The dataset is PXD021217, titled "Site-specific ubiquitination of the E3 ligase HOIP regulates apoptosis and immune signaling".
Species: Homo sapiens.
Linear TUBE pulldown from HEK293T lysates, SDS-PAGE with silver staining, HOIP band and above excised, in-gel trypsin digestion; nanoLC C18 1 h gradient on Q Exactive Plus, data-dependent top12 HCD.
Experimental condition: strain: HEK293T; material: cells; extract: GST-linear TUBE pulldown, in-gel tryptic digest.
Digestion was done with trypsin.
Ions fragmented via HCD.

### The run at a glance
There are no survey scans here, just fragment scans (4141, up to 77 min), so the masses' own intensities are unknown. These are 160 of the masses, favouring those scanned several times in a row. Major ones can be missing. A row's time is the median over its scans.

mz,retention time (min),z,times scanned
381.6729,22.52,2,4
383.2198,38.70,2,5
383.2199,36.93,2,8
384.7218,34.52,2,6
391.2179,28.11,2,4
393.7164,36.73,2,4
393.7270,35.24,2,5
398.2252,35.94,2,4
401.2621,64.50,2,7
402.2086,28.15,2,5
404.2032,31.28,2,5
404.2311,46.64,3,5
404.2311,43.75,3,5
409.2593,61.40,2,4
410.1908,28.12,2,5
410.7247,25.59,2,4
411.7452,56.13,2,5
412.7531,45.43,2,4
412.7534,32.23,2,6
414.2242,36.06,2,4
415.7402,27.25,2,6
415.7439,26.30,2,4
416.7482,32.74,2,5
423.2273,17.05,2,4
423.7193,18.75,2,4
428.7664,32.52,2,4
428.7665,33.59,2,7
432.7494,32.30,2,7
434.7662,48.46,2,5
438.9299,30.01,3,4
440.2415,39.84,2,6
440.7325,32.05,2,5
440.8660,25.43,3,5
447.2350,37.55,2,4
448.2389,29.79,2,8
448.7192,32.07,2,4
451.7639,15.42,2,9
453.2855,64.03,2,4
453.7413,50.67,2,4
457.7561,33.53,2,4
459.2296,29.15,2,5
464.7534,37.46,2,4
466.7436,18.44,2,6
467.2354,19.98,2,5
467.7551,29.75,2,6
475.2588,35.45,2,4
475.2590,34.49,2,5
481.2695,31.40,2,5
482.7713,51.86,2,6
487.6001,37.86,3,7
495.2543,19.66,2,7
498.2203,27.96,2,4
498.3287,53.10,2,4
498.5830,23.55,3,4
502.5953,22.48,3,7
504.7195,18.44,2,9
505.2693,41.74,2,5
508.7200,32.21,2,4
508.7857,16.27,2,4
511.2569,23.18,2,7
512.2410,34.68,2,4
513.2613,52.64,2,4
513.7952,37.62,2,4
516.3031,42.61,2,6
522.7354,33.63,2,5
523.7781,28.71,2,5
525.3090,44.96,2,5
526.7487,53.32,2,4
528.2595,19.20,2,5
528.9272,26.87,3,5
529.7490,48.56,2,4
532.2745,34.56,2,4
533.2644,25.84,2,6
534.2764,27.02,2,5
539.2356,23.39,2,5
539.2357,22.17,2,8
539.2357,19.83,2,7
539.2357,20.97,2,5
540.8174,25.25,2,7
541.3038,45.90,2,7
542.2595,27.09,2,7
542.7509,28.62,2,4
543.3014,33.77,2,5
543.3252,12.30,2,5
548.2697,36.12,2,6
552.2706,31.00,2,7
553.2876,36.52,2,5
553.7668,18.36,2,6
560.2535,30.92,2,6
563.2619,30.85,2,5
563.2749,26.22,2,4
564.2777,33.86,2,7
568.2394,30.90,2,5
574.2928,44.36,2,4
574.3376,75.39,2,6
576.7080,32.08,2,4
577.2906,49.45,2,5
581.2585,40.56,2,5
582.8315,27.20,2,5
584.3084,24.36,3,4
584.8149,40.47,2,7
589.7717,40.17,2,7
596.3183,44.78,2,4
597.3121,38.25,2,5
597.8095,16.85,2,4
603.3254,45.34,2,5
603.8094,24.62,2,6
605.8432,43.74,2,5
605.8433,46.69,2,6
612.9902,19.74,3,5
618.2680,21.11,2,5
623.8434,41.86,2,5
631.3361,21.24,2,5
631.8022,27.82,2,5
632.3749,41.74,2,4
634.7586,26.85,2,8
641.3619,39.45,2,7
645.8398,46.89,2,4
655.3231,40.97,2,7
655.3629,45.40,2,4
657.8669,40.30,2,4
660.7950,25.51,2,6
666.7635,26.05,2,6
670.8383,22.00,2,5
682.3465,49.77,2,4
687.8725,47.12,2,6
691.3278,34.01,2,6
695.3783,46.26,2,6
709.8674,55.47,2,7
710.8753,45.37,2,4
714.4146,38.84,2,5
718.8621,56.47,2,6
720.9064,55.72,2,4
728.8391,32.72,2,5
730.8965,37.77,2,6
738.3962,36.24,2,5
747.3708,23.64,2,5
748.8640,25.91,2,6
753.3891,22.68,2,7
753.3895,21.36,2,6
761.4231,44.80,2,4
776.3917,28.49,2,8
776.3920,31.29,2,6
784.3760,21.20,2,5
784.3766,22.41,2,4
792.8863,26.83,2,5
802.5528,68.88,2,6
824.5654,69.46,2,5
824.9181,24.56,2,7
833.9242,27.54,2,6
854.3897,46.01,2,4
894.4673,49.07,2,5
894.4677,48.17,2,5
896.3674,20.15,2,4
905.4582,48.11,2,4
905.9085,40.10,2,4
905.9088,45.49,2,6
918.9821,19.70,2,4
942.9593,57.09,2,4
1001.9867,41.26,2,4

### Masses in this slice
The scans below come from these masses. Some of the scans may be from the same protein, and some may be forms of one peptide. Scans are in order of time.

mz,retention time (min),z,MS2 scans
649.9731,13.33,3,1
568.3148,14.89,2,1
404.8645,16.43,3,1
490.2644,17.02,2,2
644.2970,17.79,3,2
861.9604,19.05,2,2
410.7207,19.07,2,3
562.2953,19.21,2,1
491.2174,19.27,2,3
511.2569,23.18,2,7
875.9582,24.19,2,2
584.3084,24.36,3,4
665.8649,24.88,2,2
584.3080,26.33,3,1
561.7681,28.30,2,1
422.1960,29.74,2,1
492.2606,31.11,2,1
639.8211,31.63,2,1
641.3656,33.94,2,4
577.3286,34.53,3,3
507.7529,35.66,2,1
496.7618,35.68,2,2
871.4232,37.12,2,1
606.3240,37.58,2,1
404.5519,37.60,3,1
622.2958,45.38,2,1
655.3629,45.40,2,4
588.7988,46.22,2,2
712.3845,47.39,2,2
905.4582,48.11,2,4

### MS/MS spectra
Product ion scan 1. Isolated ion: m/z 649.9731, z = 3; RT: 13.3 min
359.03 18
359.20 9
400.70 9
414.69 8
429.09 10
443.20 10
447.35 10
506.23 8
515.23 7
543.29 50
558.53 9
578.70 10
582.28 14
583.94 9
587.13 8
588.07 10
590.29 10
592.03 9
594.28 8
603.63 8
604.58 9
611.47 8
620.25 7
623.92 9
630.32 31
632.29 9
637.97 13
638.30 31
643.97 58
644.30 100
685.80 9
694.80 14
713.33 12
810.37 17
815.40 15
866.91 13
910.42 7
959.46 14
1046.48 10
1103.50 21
Assignment: QSLGHGQHGSGSGQSPSPSR [very high]
Peak identities: 359.20: y3; 414.69: b8-NH3++; 443.20: b9-NH3++; 515.23: b11-NH3++; 543.29: y5; 630.32: y6; 643.97: precursor-H2O+++; 644.30: precursor-NH3+++; 694.80: b15-NH3++; 713.33: y15++; 810.37: y17++; 815.40: y8; 866.91: y18++; 910.42: y19++; 959.46: y10; 1046.48: b11; 1103.50: y12

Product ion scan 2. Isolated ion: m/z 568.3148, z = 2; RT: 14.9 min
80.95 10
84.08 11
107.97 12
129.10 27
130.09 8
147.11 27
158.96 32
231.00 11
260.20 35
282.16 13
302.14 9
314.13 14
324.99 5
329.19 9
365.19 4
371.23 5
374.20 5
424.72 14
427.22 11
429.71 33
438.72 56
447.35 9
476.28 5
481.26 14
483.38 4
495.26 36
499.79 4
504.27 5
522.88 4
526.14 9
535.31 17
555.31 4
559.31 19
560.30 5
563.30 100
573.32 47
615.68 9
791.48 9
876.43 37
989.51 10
Assignment: RATPHPSELK [very high]
Peak identities: 84.08: immonium K-NH3; 129.10: y1-H2O; 130.09: y1-NH3; 147.11: y1; 260.20: y2; 282.16: b5++; 314.13: PSE internal; 329.19: b3; 365.19: b7-H2O++; 371.23: y3-H2O; 374.20: b7++; 427.22: PSEL internal; 429.71: b8-H2O++; 438.72: b8++; 495.26: b9++; 555.31: y5-H2O; 559.31: precursor-H2O++; 563.30: b5; 573.32: y5; 876.43: b8; 989.51: b9

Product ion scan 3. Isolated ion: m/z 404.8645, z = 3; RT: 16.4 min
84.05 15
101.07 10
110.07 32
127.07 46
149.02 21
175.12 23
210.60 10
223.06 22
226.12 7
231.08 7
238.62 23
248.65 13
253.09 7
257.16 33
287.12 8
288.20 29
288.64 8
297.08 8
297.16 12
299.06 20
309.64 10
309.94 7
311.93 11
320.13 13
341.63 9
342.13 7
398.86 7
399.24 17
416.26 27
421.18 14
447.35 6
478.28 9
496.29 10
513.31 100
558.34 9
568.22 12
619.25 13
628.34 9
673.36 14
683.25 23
Assignment: QAHTM[Oxidation]DPQLR [very high]
Peak identities: 84.05: immonium Q-NH3; 101.07: a1; 110.07: immonium H; 175.12: y1; 210.60: b4-H2O++; 226.12: PQ internal; 248.65: y4-NH3++; 257.16: y4++; 288.20: y2; 320.13: b3-NH3; 341.63: b6-H2O++; 342.13: b6-NH3++; 398.86: precursor-H2O+++; 399.24: y3-NH3; 416.26: y3; 421.18: b4-NH3; 496.29: y4-NH3; 513.31: y4; 568.22: b5-NH3; 628.34: y5; 683.25: b6-NH3

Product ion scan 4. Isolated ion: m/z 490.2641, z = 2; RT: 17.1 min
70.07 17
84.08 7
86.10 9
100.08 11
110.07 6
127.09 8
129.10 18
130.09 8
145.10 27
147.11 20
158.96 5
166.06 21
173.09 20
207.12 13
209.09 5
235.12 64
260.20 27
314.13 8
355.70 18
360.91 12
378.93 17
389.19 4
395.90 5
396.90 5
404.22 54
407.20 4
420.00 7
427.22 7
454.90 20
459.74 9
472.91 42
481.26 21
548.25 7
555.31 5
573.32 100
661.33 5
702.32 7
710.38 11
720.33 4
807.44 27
Relative to scan 2, the neutral mass is about 156.10 Da lighter. Shared peaks include scan 2's y1, y2 and y5. Moved by the same mass: scan 2's b3 to 173.09 (b2 here), b5 to 407.20 (b4 here), b8 to 720.33 (b7 here).
Assignment: ATPHPSELK [very high]
Peak identities: 70.07: immonium P; 84.08: immonium K-NH3; 86.10: immonium L/I; 110.07: immonium H; 129.10: y1-H2O; 130.09: y1-NH3; 145.10: a2; 147.11: y1; 173.09: b2; 207.12: PH-CO internal; 235.12: PH internal; 260.20: y2; 314.13: PSE internal; 355.70: y6++; 389.19: b4-H2O; 404.22: y7++; 407.20: b4; 427.22: PSEL internal; 481.26: precursor-H2O++; 548.25: PHPSE internal; 555.31: y5-H2O; 573.32: y5; 661.33: PHPSEL internal; 702.32: b7-H2O; 710.38: y6; 720.33: b7; 807.44: y7

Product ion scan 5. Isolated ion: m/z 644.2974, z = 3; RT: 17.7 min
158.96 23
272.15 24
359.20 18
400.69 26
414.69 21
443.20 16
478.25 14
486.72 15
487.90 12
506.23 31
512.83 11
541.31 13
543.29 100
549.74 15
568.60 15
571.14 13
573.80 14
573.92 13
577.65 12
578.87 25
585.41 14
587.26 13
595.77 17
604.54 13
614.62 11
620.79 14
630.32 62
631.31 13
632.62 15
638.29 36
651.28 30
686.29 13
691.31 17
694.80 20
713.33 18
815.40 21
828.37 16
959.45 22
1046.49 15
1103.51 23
Compared with scan 1, the neutral mass is about 17.03 Da lighter. Shared peaks include that scan's y3, y5, y6, y8, y10, y12 and y15++.
Assignment: [Gln->pyro-Glu]-QSLGHGQHGSGSGQSPSPSR [very high]
Peak identities: 272.15: y5++; 359.20: y3; 414.69: b8++; 443.20: b9++; 486.72: b10++; 506.23: b5; 543.29: y5; 549.74: b12-H2O++; 587.26: b13++; 620.79: y13++; 630.32: y6; 638.29: precursor-H2O+++; 651.28: b14++; 686.29: b15-NH3++; 691.31: b7; 694.80: b15++; 713.33: y15++; 815.40: y8; 828.37: b8; 959.45: y10; 1046.49: y11; 1103.51: y12

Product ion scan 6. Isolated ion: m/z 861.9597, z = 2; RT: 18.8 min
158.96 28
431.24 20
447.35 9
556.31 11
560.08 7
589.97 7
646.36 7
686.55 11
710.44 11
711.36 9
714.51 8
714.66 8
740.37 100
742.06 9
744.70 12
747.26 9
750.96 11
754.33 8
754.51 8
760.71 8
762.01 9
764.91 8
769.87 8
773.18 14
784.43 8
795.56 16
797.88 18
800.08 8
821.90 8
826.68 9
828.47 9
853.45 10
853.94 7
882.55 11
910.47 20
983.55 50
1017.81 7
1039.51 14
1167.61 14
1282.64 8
Assignment: AKIQDKEGIPPDQQR [very high]
Peak identities: 431.24: y3; 556.31: b5; 740.37: y6; 853.45: y7; 910.47: y8; 983.55: b9; 1039.51: y9; 1167.61: y10; 1282.64: y11

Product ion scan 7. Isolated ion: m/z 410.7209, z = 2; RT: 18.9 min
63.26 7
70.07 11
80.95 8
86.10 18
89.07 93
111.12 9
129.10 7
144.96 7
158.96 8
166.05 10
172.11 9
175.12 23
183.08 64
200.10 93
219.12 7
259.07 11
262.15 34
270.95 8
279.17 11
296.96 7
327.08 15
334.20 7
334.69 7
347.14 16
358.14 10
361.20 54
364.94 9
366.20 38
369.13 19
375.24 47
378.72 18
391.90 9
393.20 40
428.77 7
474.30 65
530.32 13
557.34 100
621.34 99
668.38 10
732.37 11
Assignment: AQM[Oxidation]VLSR [very high]
Peak identities: 86.10: immonium L/I; 172.11: a2; 175.12: y1; 183.08: b2-NH3; 200.10: b2; 262.15: y2; 347.14: b3; 366.20: y6-H2O++; 375.24: y3; 378.72: precursor-CH4SO++; 474.30: y4; 557.34: y5-CH4SO; 621.34: y5; 732.37: y6-NH3

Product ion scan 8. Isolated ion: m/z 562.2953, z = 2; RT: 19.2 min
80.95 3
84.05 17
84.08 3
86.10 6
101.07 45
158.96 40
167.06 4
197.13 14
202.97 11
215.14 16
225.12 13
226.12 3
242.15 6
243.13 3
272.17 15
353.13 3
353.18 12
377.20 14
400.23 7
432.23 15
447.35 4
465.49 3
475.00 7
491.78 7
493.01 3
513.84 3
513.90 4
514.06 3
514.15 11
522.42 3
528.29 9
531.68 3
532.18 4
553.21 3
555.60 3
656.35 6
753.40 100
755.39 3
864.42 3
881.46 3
Assignment: ELQPQQQPR [very high]
Peak identities: 84.05: immonium E-H2O; 86.10: immonium L/I; 101.07: immonium Q; 215.14: a2; 225.12: b2-H2O; 226.12: QP internal; 242.15: LQ internal; 243.13: b2; 272.17: y2; 353.18: b3-H2O; 377.20: y6++; 400.23: y3; 528.29: y4; 656.35: y5; 753.40: y6; 881.46: y7

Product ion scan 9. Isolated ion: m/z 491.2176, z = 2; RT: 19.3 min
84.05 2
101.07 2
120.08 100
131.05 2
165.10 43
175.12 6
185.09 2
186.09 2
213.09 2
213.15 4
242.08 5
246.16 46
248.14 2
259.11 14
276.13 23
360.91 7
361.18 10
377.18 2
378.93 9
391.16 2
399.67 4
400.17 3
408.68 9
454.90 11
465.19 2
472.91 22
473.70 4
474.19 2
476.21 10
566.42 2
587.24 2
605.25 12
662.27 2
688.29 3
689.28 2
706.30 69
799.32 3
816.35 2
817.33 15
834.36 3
Assignment: FQTEDDAR [very high]
Peak identities: 84.05: immonium E-H2O; 101.07: immonium Q; 120.08: immonium F; 175.12: y1; 246.16: y2; 248.14: a2; 259.11: b2-NH3; 276.13: b2; 361.18: y3; 377.18: b3; 408.68: y7-H2O++; 476.21: y4; 587.24: y5-H2O; 605.25: y5; 688.29: y6-H2O; 689.28: y6-NH3; 706.30: y6; 816.35: y7-H2O; 817.33: y7-NH3; 834.36: y7

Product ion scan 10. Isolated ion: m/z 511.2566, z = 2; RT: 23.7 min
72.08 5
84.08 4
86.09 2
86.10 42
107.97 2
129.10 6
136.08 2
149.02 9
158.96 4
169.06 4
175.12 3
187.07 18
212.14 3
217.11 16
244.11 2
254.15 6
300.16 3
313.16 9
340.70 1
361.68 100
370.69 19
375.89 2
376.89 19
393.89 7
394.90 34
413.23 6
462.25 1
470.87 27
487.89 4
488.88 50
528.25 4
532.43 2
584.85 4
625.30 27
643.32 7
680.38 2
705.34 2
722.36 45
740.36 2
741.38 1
Assignment: no peptide assigned

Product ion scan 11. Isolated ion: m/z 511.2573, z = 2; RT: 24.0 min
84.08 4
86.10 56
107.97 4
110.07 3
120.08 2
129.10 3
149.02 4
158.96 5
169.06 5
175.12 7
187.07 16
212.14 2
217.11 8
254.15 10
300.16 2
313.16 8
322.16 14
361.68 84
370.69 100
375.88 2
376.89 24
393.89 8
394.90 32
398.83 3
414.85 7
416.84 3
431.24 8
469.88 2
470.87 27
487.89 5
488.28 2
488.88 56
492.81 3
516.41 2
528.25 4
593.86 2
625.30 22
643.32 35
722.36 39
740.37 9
Assignment: no confident match

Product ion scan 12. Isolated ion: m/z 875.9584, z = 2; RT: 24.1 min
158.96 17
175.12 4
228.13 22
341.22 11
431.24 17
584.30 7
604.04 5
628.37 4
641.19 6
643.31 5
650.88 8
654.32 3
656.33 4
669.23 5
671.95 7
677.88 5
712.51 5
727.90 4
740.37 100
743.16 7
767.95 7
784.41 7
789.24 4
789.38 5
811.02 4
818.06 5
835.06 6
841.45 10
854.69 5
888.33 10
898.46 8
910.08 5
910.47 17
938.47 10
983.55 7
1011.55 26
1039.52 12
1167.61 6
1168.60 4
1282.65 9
Against scan 6, this peptide measures about 28.00 Da heavier. Recurring here: scan 6's y3, y6, y8, y9, y10 and y11. Shifted by that mass: that scan's b5 to 584.30, b9 to 1011.55.
Assignment: AK[Formyl]IQDKEGIPPDQQR [moderate] or [Formyl]-AKIQDKEGIPPDQQR [very low]
These differ only in where the modification sits.
Peak identities, taking the likeliest candidate: 175.12: y1; 228.13: b2; 341.22: b3; 431.24: y3; 584.30: b5; 643.31: y5; 740.37: y6; 841.45: b7; 898.46: b8; 910.47: y8; 983.55: a9; 1011.55: b9; 1039.52: y9; 1167.61: y10; 1282.65: y11

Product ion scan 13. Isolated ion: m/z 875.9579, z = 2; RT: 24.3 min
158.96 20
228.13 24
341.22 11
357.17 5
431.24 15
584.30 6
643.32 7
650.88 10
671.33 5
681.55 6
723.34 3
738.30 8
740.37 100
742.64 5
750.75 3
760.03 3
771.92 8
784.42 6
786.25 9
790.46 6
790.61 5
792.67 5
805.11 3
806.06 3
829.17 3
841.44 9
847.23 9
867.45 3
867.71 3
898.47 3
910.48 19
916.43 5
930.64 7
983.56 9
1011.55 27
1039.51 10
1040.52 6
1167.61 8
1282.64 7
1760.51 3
Compared with scan 6, the neutral mass is about 28.00 Da heavier. Recurring here: that scan's y3, y6, y8, y9, y10 and y11. Moved by the same mass: scan 6's b5 to 584.30, b9 to 1011.55.
Assignment: AK[Formyl]IQDKEGIPPDQQR [moderate] or [Formyl]-AKIQDKEGIPPDQQR [very low]
These differ only in where the modification sits.
Peak identities, taking the likeliest candidate: 228.13: b2; 341.22: b3; 357.17: IQD internal; 431.24: y3; 584.30: b5; 643.32: y5; 723.34: y6-NH3; 740.37: y6; 841.44: b7; 867.45: precursor-NH3++; 898.47: b8; 910.48: y8; 983.56: a9; 1011.55: b9; 1039.51: y9; 1167.61: y10; 1282.64: y11

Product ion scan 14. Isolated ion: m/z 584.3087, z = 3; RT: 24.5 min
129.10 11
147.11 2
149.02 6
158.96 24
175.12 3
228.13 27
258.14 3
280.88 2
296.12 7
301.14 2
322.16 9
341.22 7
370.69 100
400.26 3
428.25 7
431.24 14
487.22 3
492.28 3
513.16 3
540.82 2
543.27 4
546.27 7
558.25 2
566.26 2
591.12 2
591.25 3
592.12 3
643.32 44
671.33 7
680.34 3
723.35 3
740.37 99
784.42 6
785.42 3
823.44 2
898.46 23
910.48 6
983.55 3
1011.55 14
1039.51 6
Against scan 6, the neutral mass is about 28.00 Da heavier. The peaks in common include scan 6's y3, y6, y8 and y9. Moved by the same mass: that scan's b9 to 1011.55.
Assignment: AK[Formyl]IQDKEGIPPDQQR [moderate] or [Formyl]-AKIQDKEGIPPDQQR [very low]
These differ only in where the modification sits.
Peak identities, taking the likeliest candidate: 175.12: y1; 228.13: b2; 258.14: KE internal; 322.16: y5++; 341.22: b3; 370.69: y6++; 428.25: KEGI internal; 431.24: y3; 546.27: y4; 566.26: PPDQQ internal; 643.32: y5; 723.35: y6-NH3; 740.37: y6; 823.44: b7-H2O; 898.46: b8; 910.48: y8; 983.55: a9; 1011.55: b9; 1039.51: y9

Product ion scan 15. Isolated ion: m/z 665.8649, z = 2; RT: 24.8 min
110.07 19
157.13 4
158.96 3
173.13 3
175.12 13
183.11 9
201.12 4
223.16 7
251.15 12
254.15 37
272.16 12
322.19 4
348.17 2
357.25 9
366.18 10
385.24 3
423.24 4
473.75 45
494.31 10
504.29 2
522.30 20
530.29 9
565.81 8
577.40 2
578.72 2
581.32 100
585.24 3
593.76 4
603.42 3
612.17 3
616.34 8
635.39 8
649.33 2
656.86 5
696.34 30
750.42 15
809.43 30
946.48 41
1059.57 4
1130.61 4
Assignment: VTAIHIDPATHR [very high]
Peak identities: 110.07: immonium H; 173.13: a2; 175.12: y1; 183.11: b2-H2O; 201.12: b2; 223.16: IH-CO internal; 251.15: IH internal; 254.15: b3-H2O; 272.16: b3; 322.19: AIH internal; 357.25: a4; 366.18: HID internal; 385.24: b4; 423.24: TAIH internal; 473.75: y8++; 494.31: a5; 504.29: b5-H2O; 522.30: b5; 530.29: y9++; 565.81: y10++; 581.32: y5; 616.34: y11++; 635.39: b6; 656.86: precursor-H2O++; 696.34: y6; 750.42: b7; 809.43: y7; 946.48: y8; 1059.57: y9; 1130.61: y10

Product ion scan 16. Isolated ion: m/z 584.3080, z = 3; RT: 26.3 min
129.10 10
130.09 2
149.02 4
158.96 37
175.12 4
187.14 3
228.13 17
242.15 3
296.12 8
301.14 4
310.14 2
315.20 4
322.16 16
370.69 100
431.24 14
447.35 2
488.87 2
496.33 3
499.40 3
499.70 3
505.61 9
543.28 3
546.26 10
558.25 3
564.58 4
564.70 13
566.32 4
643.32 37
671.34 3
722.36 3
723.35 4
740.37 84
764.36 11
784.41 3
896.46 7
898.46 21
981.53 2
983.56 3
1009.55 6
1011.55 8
Relative to scan 6, this peptide measures about 28.00 Da heavier. The peaks in common include that scan's y3 and y6. Moved by the same mass: scan 6's b9 to 1011.55.
Assignment: AK[Formyl]IQDKEGIPPDQQR [high] or [Formyl]-AKIQDKEGIPPDQQR [very low]
These differ only in where the modification sits.
Peak identities, taking the likeliest candidate: 175.12: y1; 228.13: b2; 242.15: IQ internal; 310.14: PPD internal; 322.16: y5++; 370.69: y6++; 431.24: y3; 546.26: y4; 643.32: y5; 722.36: y6-H2O; 740.37: y6; 898.46: b8; 983.56: a9; 1011.55: b9

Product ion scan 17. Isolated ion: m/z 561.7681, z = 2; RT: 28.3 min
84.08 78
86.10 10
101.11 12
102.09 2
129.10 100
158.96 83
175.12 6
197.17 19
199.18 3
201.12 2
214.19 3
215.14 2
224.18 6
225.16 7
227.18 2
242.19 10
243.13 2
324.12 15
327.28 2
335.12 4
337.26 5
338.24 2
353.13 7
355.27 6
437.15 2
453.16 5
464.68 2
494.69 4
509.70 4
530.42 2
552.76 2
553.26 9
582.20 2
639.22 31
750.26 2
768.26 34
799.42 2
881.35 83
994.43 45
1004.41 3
Assignment: KLLEGEEC[+45.9877]R [high]
Peak identities: 84.08: immonium K-NH3; 86.10: immonium L/I; 101.11: a1; 175.12: y1; 199.18: LL-CO internal; 214.19: a2; 215.14: LE-CO internal; 224.18: b2-H2O; 225.16: b2-NH3; 227.18: LL internal; 242.19: b2; 243.13: LE internal; 324.12: y2; 327.28: a3; 337.26: b3-H2O; 338.24: b3-NH3; 355.27: b3; 453.16: y3; 552.76: precursor-H2O++; 553.26: precursor-NH3++; 582.20: y4; 639.22: y5; 750.26: y6-H2O; 768.26: y6; 799.42: b7; 881.35: y7; 994.43: y8

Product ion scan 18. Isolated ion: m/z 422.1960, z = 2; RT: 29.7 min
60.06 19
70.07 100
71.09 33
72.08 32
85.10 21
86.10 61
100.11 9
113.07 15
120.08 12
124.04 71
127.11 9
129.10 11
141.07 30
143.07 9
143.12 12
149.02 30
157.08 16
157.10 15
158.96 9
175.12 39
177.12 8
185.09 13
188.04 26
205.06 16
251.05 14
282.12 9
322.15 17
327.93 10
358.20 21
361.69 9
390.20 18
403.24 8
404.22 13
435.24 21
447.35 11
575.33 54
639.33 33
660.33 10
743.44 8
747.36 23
Assignment: GM[Oxidation]GFLM[Oxidation]R [very high]
Peak identities: 86.10: immonium L/I; 120.08: immonium F; 141.07: b2-CH4SO; 175.12: y1; 205.06: b2; 322.15: y2; 390.20: precursor-CH4SO++; 435.24: y3; 575.33: y5-CH4SO; 639.33: y5

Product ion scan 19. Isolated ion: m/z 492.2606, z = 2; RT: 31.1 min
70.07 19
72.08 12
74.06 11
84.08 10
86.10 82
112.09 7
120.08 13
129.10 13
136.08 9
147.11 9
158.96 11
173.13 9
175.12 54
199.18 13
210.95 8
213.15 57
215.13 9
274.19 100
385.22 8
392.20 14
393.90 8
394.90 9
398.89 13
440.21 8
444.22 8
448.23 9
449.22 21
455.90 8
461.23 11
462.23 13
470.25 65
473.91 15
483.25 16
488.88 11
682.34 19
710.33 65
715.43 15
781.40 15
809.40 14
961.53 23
Assignment: no confident match

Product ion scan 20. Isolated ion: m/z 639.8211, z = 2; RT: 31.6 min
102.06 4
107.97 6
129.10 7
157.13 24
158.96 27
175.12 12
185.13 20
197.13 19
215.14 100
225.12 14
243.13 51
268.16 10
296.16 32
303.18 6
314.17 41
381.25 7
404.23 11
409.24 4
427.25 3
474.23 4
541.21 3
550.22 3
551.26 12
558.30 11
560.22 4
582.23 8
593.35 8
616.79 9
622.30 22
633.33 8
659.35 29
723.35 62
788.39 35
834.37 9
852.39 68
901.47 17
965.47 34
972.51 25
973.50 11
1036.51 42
Assignment: EIALETAM[Oxidation]TQR [very high]
Peak identities: 102.06: a1; 157.13: IA-CO internal; 175.12: y1; 185.13: IA internal; 215.14: a2; 225.12: b2-H2O; 243.13: b2; 296.16: b3-H2O; 303.18: y2; 314.17: b3; 404.23: y3; 409.24: b4-H2O; 427.25: b4; 474.23: y8-H2O++; 551.26: y4; 558.30: y5-CH4SO; 622.30: y5; 659.35: y6-CH4SO; 723.35: y6; 788.39: y7-CH4SO; 834.37: y7-H2O; 852.39: y7; 901.47: y8-CH4SO; 965.47: y8; 972.51: y9-CH4SO; 1036.51: y9

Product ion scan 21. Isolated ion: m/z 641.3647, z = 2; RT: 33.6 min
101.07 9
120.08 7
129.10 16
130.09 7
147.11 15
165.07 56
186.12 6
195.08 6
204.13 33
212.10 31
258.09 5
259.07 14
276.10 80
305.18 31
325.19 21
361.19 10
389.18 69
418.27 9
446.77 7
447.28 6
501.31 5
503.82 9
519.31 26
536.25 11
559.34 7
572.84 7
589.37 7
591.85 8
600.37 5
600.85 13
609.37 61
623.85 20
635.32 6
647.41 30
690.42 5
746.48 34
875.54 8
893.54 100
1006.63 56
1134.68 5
Assignment: M[Oxidation]QIFVKTLTGK [very high]
Peak identities: 120.08: immonium F; 129.10: y1-H2O; 130.09: y1-NH3; 147.11: y1; 186.12: y2-H2O; 204.13: y2; 212.10: b2-CH4SO; 258.09: b2-H2O; 259.07: b2-NH3; 276.10: b2; 305.18: y3; 325.19: b3-CH4SO; 361.19: a3; 389.18: b3; 418.27: y4; 447.28: y8++; 501.31: y5-H2O; 503.82: y9++; 519.31: y5; 536.25: b4; 559.34: y10-NH3++; 609.37: precursor-CH4SO++; 635.32: b5; 647.41: y6; 746.48: y7; 875.54: y8-H2O; 893.54: y8; 1006.63: y9; 1134.68: y10

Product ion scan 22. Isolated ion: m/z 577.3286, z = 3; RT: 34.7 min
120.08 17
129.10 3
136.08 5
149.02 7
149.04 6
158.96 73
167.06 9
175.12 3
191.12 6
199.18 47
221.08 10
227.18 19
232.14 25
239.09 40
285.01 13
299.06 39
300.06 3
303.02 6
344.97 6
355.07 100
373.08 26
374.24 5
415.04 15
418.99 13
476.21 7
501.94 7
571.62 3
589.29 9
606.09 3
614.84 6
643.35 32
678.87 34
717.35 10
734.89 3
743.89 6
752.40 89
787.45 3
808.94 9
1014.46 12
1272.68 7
Assignment: not identified

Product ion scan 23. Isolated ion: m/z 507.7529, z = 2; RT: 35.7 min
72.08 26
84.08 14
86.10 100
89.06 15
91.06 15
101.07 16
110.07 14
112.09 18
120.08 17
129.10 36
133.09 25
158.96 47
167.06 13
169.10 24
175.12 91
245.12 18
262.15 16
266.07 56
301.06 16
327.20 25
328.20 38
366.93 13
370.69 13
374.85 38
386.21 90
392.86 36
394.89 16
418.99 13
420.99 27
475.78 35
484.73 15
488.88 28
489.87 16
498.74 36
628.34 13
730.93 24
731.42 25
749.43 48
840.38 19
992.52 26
Assignment: no confident match

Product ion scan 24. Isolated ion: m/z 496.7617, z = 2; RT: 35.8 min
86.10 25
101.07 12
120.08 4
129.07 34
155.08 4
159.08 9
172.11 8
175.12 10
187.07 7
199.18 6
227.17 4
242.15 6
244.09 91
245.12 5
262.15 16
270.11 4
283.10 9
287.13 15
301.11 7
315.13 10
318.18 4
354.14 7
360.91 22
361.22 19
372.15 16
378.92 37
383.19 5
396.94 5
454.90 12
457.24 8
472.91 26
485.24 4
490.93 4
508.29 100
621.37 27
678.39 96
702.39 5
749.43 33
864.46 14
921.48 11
Assignment: AGDAGIFVSR [very high]
Peak identities: 86.10: immonium L/I; 101.07: a2; 120.08: immonium F; 129.07: b2; 159.08: DA-CO internal; 175.12: y1; 187.07: DA internal; 242.15: AGI internal; 244.09: b3; 245.12: y2-NH3; 262.15: y2; 287.13: a4; 301.11: GDAG internal; 315.13: b4; 318.18: GIF internal; 354.14: b5-H2O; 361.22: y3; 372.15: b5; 457.24: a6; 485.24: b6; 508.29: y4; 621.37: y5; 678.39: y6; 749.43: y7; 864.46: y8; 921.48: y9

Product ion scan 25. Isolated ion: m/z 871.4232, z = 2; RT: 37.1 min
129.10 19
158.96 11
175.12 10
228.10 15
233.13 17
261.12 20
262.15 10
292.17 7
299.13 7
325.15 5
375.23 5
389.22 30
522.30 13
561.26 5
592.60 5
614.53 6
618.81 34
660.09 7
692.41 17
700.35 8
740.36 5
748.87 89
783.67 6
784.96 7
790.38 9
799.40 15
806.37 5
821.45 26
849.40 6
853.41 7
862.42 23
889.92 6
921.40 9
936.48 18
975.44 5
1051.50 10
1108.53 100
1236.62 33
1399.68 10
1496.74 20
Assignment: GSTPYKGDDEGIFISR [very high]
Peak identities: 175.12: y1; 228.10: b3-H2O; 233.13: PY-CO internal; 261.12: PY internal; 262.15: y2; 292.17: YK internal; 325.15: b4-H2O; 375.23: y3; 389.22: PYK internal; 522.30: y4; 561.26: PYKGD internal; 618.81: y11++; 692.41: y6; 700.35: y12++; 740.36: y13-NH3++; 748.87: y13++; 790.38: y14-H2O++; 799.40: y14++; 806.37: b8; 821.45: y7; 862.42: precursor-H2O++; 921.40: b9; 936.48: y8; 1051.50: y9; 1108.53: y10; 1236.62: y11; 1399.68: y12; 1496.74: y13

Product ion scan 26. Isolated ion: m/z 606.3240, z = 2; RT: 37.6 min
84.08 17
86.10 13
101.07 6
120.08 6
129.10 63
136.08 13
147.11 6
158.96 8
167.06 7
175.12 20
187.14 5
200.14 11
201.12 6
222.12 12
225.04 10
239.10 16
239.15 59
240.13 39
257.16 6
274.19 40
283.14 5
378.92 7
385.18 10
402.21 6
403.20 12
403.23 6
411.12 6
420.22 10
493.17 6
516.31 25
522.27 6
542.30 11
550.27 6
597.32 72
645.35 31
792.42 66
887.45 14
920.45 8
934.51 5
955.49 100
Assignment: QKYFELEVR [very high]
Peak identities: 84.08: immonium K-NH3; 86.10: immonium L/I; 101.07: a1; 120.08: immonium F; 136.08: immonium Y; 175.12: y1; 239.15: b2-H2O; 240.13: b2-NH3; 257.16: b2; 274.19: y2; 402.21: b3-H2O; 403.20: b3-NH3; 420.22: b3; 516.31: y4; 550.27: b4-NH3; 597.32: precursor-H2O++; 645.35: y5; 792.42: y6; 920.45: b7-H2O; 955.49: y7

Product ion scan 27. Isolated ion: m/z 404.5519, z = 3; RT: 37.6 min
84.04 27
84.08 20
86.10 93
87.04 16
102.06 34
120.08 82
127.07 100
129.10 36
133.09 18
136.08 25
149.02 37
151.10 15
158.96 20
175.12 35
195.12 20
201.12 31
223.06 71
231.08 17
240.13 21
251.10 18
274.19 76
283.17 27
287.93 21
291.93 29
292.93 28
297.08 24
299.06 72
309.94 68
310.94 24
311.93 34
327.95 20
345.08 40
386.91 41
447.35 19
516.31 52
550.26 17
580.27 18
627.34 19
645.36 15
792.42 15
Same neutral mass as scan 26, in a different charge state and at about the same time. Shared peaks include that scan's y1, y2, y4, y5 and y6.
Assignment: QKYFELEVR [very high]
Peak identities: 84.04: immonium E-H2O; 84.08: immonium K-NH3; 86.10: immonium L/I; 102.06: immonium E; 120.08: b2-H2O++; 136.08: immonium Y; 175.12: y1; 240.13: b2-NH3; 274.19: y2; 516.31: y4; 550.26: b4-NH3; 627.34: y5-H2O; 645.36: y5; 792.42: y6

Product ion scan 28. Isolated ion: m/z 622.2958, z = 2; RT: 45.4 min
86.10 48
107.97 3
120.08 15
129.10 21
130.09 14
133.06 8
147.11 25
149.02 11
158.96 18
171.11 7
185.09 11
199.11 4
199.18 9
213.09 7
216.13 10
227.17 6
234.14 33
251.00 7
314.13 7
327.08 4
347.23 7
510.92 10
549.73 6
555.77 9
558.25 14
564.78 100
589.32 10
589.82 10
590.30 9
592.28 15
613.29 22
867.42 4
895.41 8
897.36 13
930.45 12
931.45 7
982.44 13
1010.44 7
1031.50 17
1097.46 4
Assignment: DPTDEGIFISK, carrying a sodium ion in place of a proton (+21.982 Da) at an undetermined site [high]
Peak identities: 86.10: immonium L/I; 120.08: immonium F; 129.10: y1-H2O; 130.09: y1-NH3; 147.11: y1; 171.11: GI internal; 185.09: a2; 199.11: PT internal; 213.09: b2; 216.13: y2-H2O; 234.14: y2; 314.13: b3; 347.23: y3; 555.77: y10-H2O++; 564.78: y10++; 613.29: precursor-H2O++; 897.36: b8; 930.45: y8; 982.44: a9; 1010.44: b9; 1031.50: y9; 1097.46: b10

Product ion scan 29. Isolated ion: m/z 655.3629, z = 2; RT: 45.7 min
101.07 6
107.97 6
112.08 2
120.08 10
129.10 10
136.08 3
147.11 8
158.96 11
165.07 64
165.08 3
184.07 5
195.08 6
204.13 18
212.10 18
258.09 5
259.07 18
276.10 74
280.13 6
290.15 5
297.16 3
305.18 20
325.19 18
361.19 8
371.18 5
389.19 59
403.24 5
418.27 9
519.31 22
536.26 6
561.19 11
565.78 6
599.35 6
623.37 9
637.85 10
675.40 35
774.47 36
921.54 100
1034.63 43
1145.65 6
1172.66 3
Against scan 21, the neutral mass is about 28.00 Da heavier. The peaks in common include scan 21's b2, b3, b4, y1, y2, y3, y4 and y5. Moved by the same mass: that scan's y6 to 675.40, y7 to 774.47, y8 to 921.54, y9 to 1034.63.
Assignment: M[Oxidation]QIFVK[Formyl]TLTGK [high]
Peak identities: 101.07: immonium Q; 120.08: immonium F; 129.10: y1-H2O; 147.11: y1; 204.13: y2; 212.10: b2-CH4SO; 258.09: b2-H2O; 259.07: b2-NH3; 276.10: b2; 305.18: y3; 325.19: b3-CH4SO; 361.19: a3; 371.18: b3-H2O; 389.19: b3; 403.24: FVK[Formyl] internal; 418.27: y4; 519.31: y5; 536.26: b4; 675.40: y6; 774.47: y7; 921.54: y8; 1034.63: y9; 1145.65: y10-NH3

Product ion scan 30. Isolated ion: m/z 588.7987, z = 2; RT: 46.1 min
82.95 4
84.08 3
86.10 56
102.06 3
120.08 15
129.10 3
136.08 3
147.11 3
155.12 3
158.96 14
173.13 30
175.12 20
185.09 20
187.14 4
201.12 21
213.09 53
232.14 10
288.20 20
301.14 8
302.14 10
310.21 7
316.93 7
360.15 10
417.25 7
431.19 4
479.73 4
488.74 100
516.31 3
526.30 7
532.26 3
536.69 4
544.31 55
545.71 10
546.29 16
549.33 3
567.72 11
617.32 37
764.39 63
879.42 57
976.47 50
Assignment: LSPDFAEELR [very high]
Peak identities: 86.10: immonium L/I; 102.06: immonium E; 120.08: immonium F; 173.13: a2; 175.12: y1; 185.09: SP internal; 201.12: b2; 213.09: PD internal; 288.20: y2; 360.15: PDF internal; 417.25: y3; 431.19: PDFA internal; 479.73: y8-H2O++; 488.74: y8++; 532.26: y9++; 546.29: y4; 617.32: y5; 764.39: y6; 879.42: y7; 976.47: y8

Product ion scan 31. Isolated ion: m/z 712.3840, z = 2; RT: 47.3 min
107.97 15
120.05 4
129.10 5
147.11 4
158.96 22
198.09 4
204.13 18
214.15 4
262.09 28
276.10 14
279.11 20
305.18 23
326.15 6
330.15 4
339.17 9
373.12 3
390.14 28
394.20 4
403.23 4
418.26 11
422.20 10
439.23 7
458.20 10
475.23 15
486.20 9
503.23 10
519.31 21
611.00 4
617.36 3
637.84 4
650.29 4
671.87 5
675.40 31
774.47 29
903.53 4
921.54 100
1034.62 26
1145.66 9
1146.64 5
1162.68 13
Relative to scan 29, the neutral mass is about 114.04 Da heavier. Shared peaks include that scan's y2, y3, y4, y5, y6, y7, y8 and y9. Moved by the same mass: that scan's b2 to 390.14 (b4 here), b3 to 503.23 (b5 here), b4 to 650.29 (b6 here).
Assignment: GGM[Oxidation]QIFVK[Formyl]TLTGK [high]
Peak identities: 129.10: y1-H2O; 147.11: y1; 198.09: b3-CH4SO; 204.13: y2; 262.09: b3; 276.10: M[Oxidation]Q internal; 305.18: y3; 326.15: b4-CH4SO; 373.12: b4-NH3; 390.14: b4; 403.23: FVK[Formyl] internal; 418.26: y4; 439.23: b5-CH4SO; 475.23: a5; 486.20: b5-NH3; 503.23: b5; 519.31: y5; 650.29: b6; 675.40: y6; 774.47: y7; 903.53: y8-H2O; 921.54: y8; 1034.62: y9; 1145.66: y10-NH3; 1162.68: y10

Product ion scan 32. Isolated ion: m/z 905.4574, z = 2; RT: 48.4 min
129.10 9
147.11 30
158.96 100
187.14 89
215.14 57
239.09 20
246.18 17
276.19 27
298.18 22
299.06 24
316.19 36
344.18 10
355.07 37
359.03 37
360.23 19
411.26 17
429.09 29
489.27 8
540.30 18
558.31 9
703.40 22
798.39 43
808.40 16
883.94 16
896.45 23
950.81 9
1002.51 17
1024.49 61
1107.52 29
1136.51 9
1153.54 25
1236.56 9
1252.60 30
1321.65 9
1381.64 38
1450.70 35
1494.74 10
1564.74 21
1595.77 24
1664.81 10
Assignment: TITLEVEPSDTIENVK, carrying a sodium ion in place of a proton (+21.982 Da) at an undetermined site [high]
Peak identities: 129.10: y1-H2O; 147.11: y1; 187.14: a2; 215.14: b2; 246.18: y2; 298.18: b3-H2O; 316.19: b3; 344.18: TLE internal; 360.23: y3; 411.26: b4-H2O; 489.27: y4; 540.30: b5-H2O; 558.31: b5; 703.40: y6; 798.39: y14++; 808.40: b7; 896.45: precursor-H2O++; 1002.51: y9; 1107.52: b10; 1136.51: y10-NH3; 1153.54: y10; 1252.60: y11; 1321.65: b12; 1381.64: y12; 1450.70: b13; 1494.74: y13; 1564.74: b14; 1595.77: y14

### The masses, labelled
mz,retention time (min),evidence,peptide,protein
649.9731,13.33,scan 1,QSLGHGQHGSGSGQSPSPSR,"HRNR, a contaminant"
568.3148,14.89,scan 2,RATPHPSELK,SCRIB
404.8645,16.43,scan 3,QAHTM[Oxidation]DPQLR,FASN
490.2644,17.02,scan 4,ATPHPSELK,SCRIB
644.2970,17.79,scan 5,[Gln->pyro-Glu]-QSLGHGQHGSGSGQSPSPSR,"HRNR, a contaminant"
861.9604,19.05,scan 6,AKIQDKEGIPPDQQR,UBC (or a close relative)
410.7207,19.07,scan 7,AQM[Oxidation]VLSR,SCRIB
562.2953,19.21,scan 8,ELQPQQQPR,AFDN
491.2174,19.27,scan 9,FQTEDDAR,SCRIB
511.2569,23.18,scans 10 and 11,unknown,-
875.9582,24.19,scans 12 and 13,AK[Formyl]IQDKEGIPPDQQR (site uncertain),UBC (or a close relative)
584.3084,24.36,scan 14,AK[Formyl]IQDKEGIPPDQQR (site uncertain),UBC (or a close relative)
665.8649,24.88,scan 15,VTAIHIDPATHR,FASN
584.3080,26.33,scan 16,AK[Formyl]IQDKEGIPPDQQR (site uncertain),UBC (or a close relative)
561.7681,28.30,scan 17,KLLEGEEC[+45.9877]R,"KRT2 (or a close relative), a contaminant"
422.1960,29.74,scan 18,GM[Oxidation]GFLM[Oxidation]R,GCN1
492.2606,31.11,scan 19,unknown,-
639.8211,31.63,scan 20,EIALETAM[Oxidation]TQR,PTPN13
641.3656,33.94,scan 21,M[Oxidation]QIFVKTLTGK,UBC (or a close relative)
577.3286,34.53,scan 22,unknown,-
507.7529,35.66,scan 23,unknown,-
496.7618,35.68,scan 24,AGDAGIFVSR,SCRIB
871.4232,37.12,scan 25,GSTPYKGDDEGIFISR,SCRIB
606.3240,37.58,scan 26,QKYFELEVR,SCRIB
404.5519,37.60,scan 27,QKYFELEVR,SCRIB
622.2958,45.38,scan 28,DPTDEGIFISK with a sodium ion in place of a proton (+21.982 Da); the site is not settled,SCRIB
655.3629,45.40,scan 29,M[Oxidation]QIFVK[Formyl]TLTGK,UBC (or a close relative)
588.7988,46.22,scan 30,LSPDFAEELR,a variant or close relative of SCRIB
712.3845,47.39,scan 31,GGM[Oxidation]QIFVK[Formyl]TLTGK,UBC (or a close relative)
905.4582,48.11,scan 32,"TITLEVEPSDTIENVK and a sodium ion in place of a proton (+21.982 Da), position not fixed by the fragments",UBC (or a close relative)

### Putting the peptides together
- Scans 2, 4, 7, 9, 24, 25, 26, 27, 28 and 30: 9 peptides of Protein scribble homolog (SCRIB, Q14160) or of its close relatives.
- Scans 3 and 15: 2 peptides of Fatty acid synthase (FASN, P49327). These scans cover residues 71-80 and 1052-1063 of its 2511 residues.
- Scans 6, 12, 13, 14, 16, 21, 29, 31 and 32: 4 peptides of Polyubiquitin-C (UBC, P0CG48). These scans cover residues 1-42 and 75-87 of its 685 residues. Each could also come from a close relative.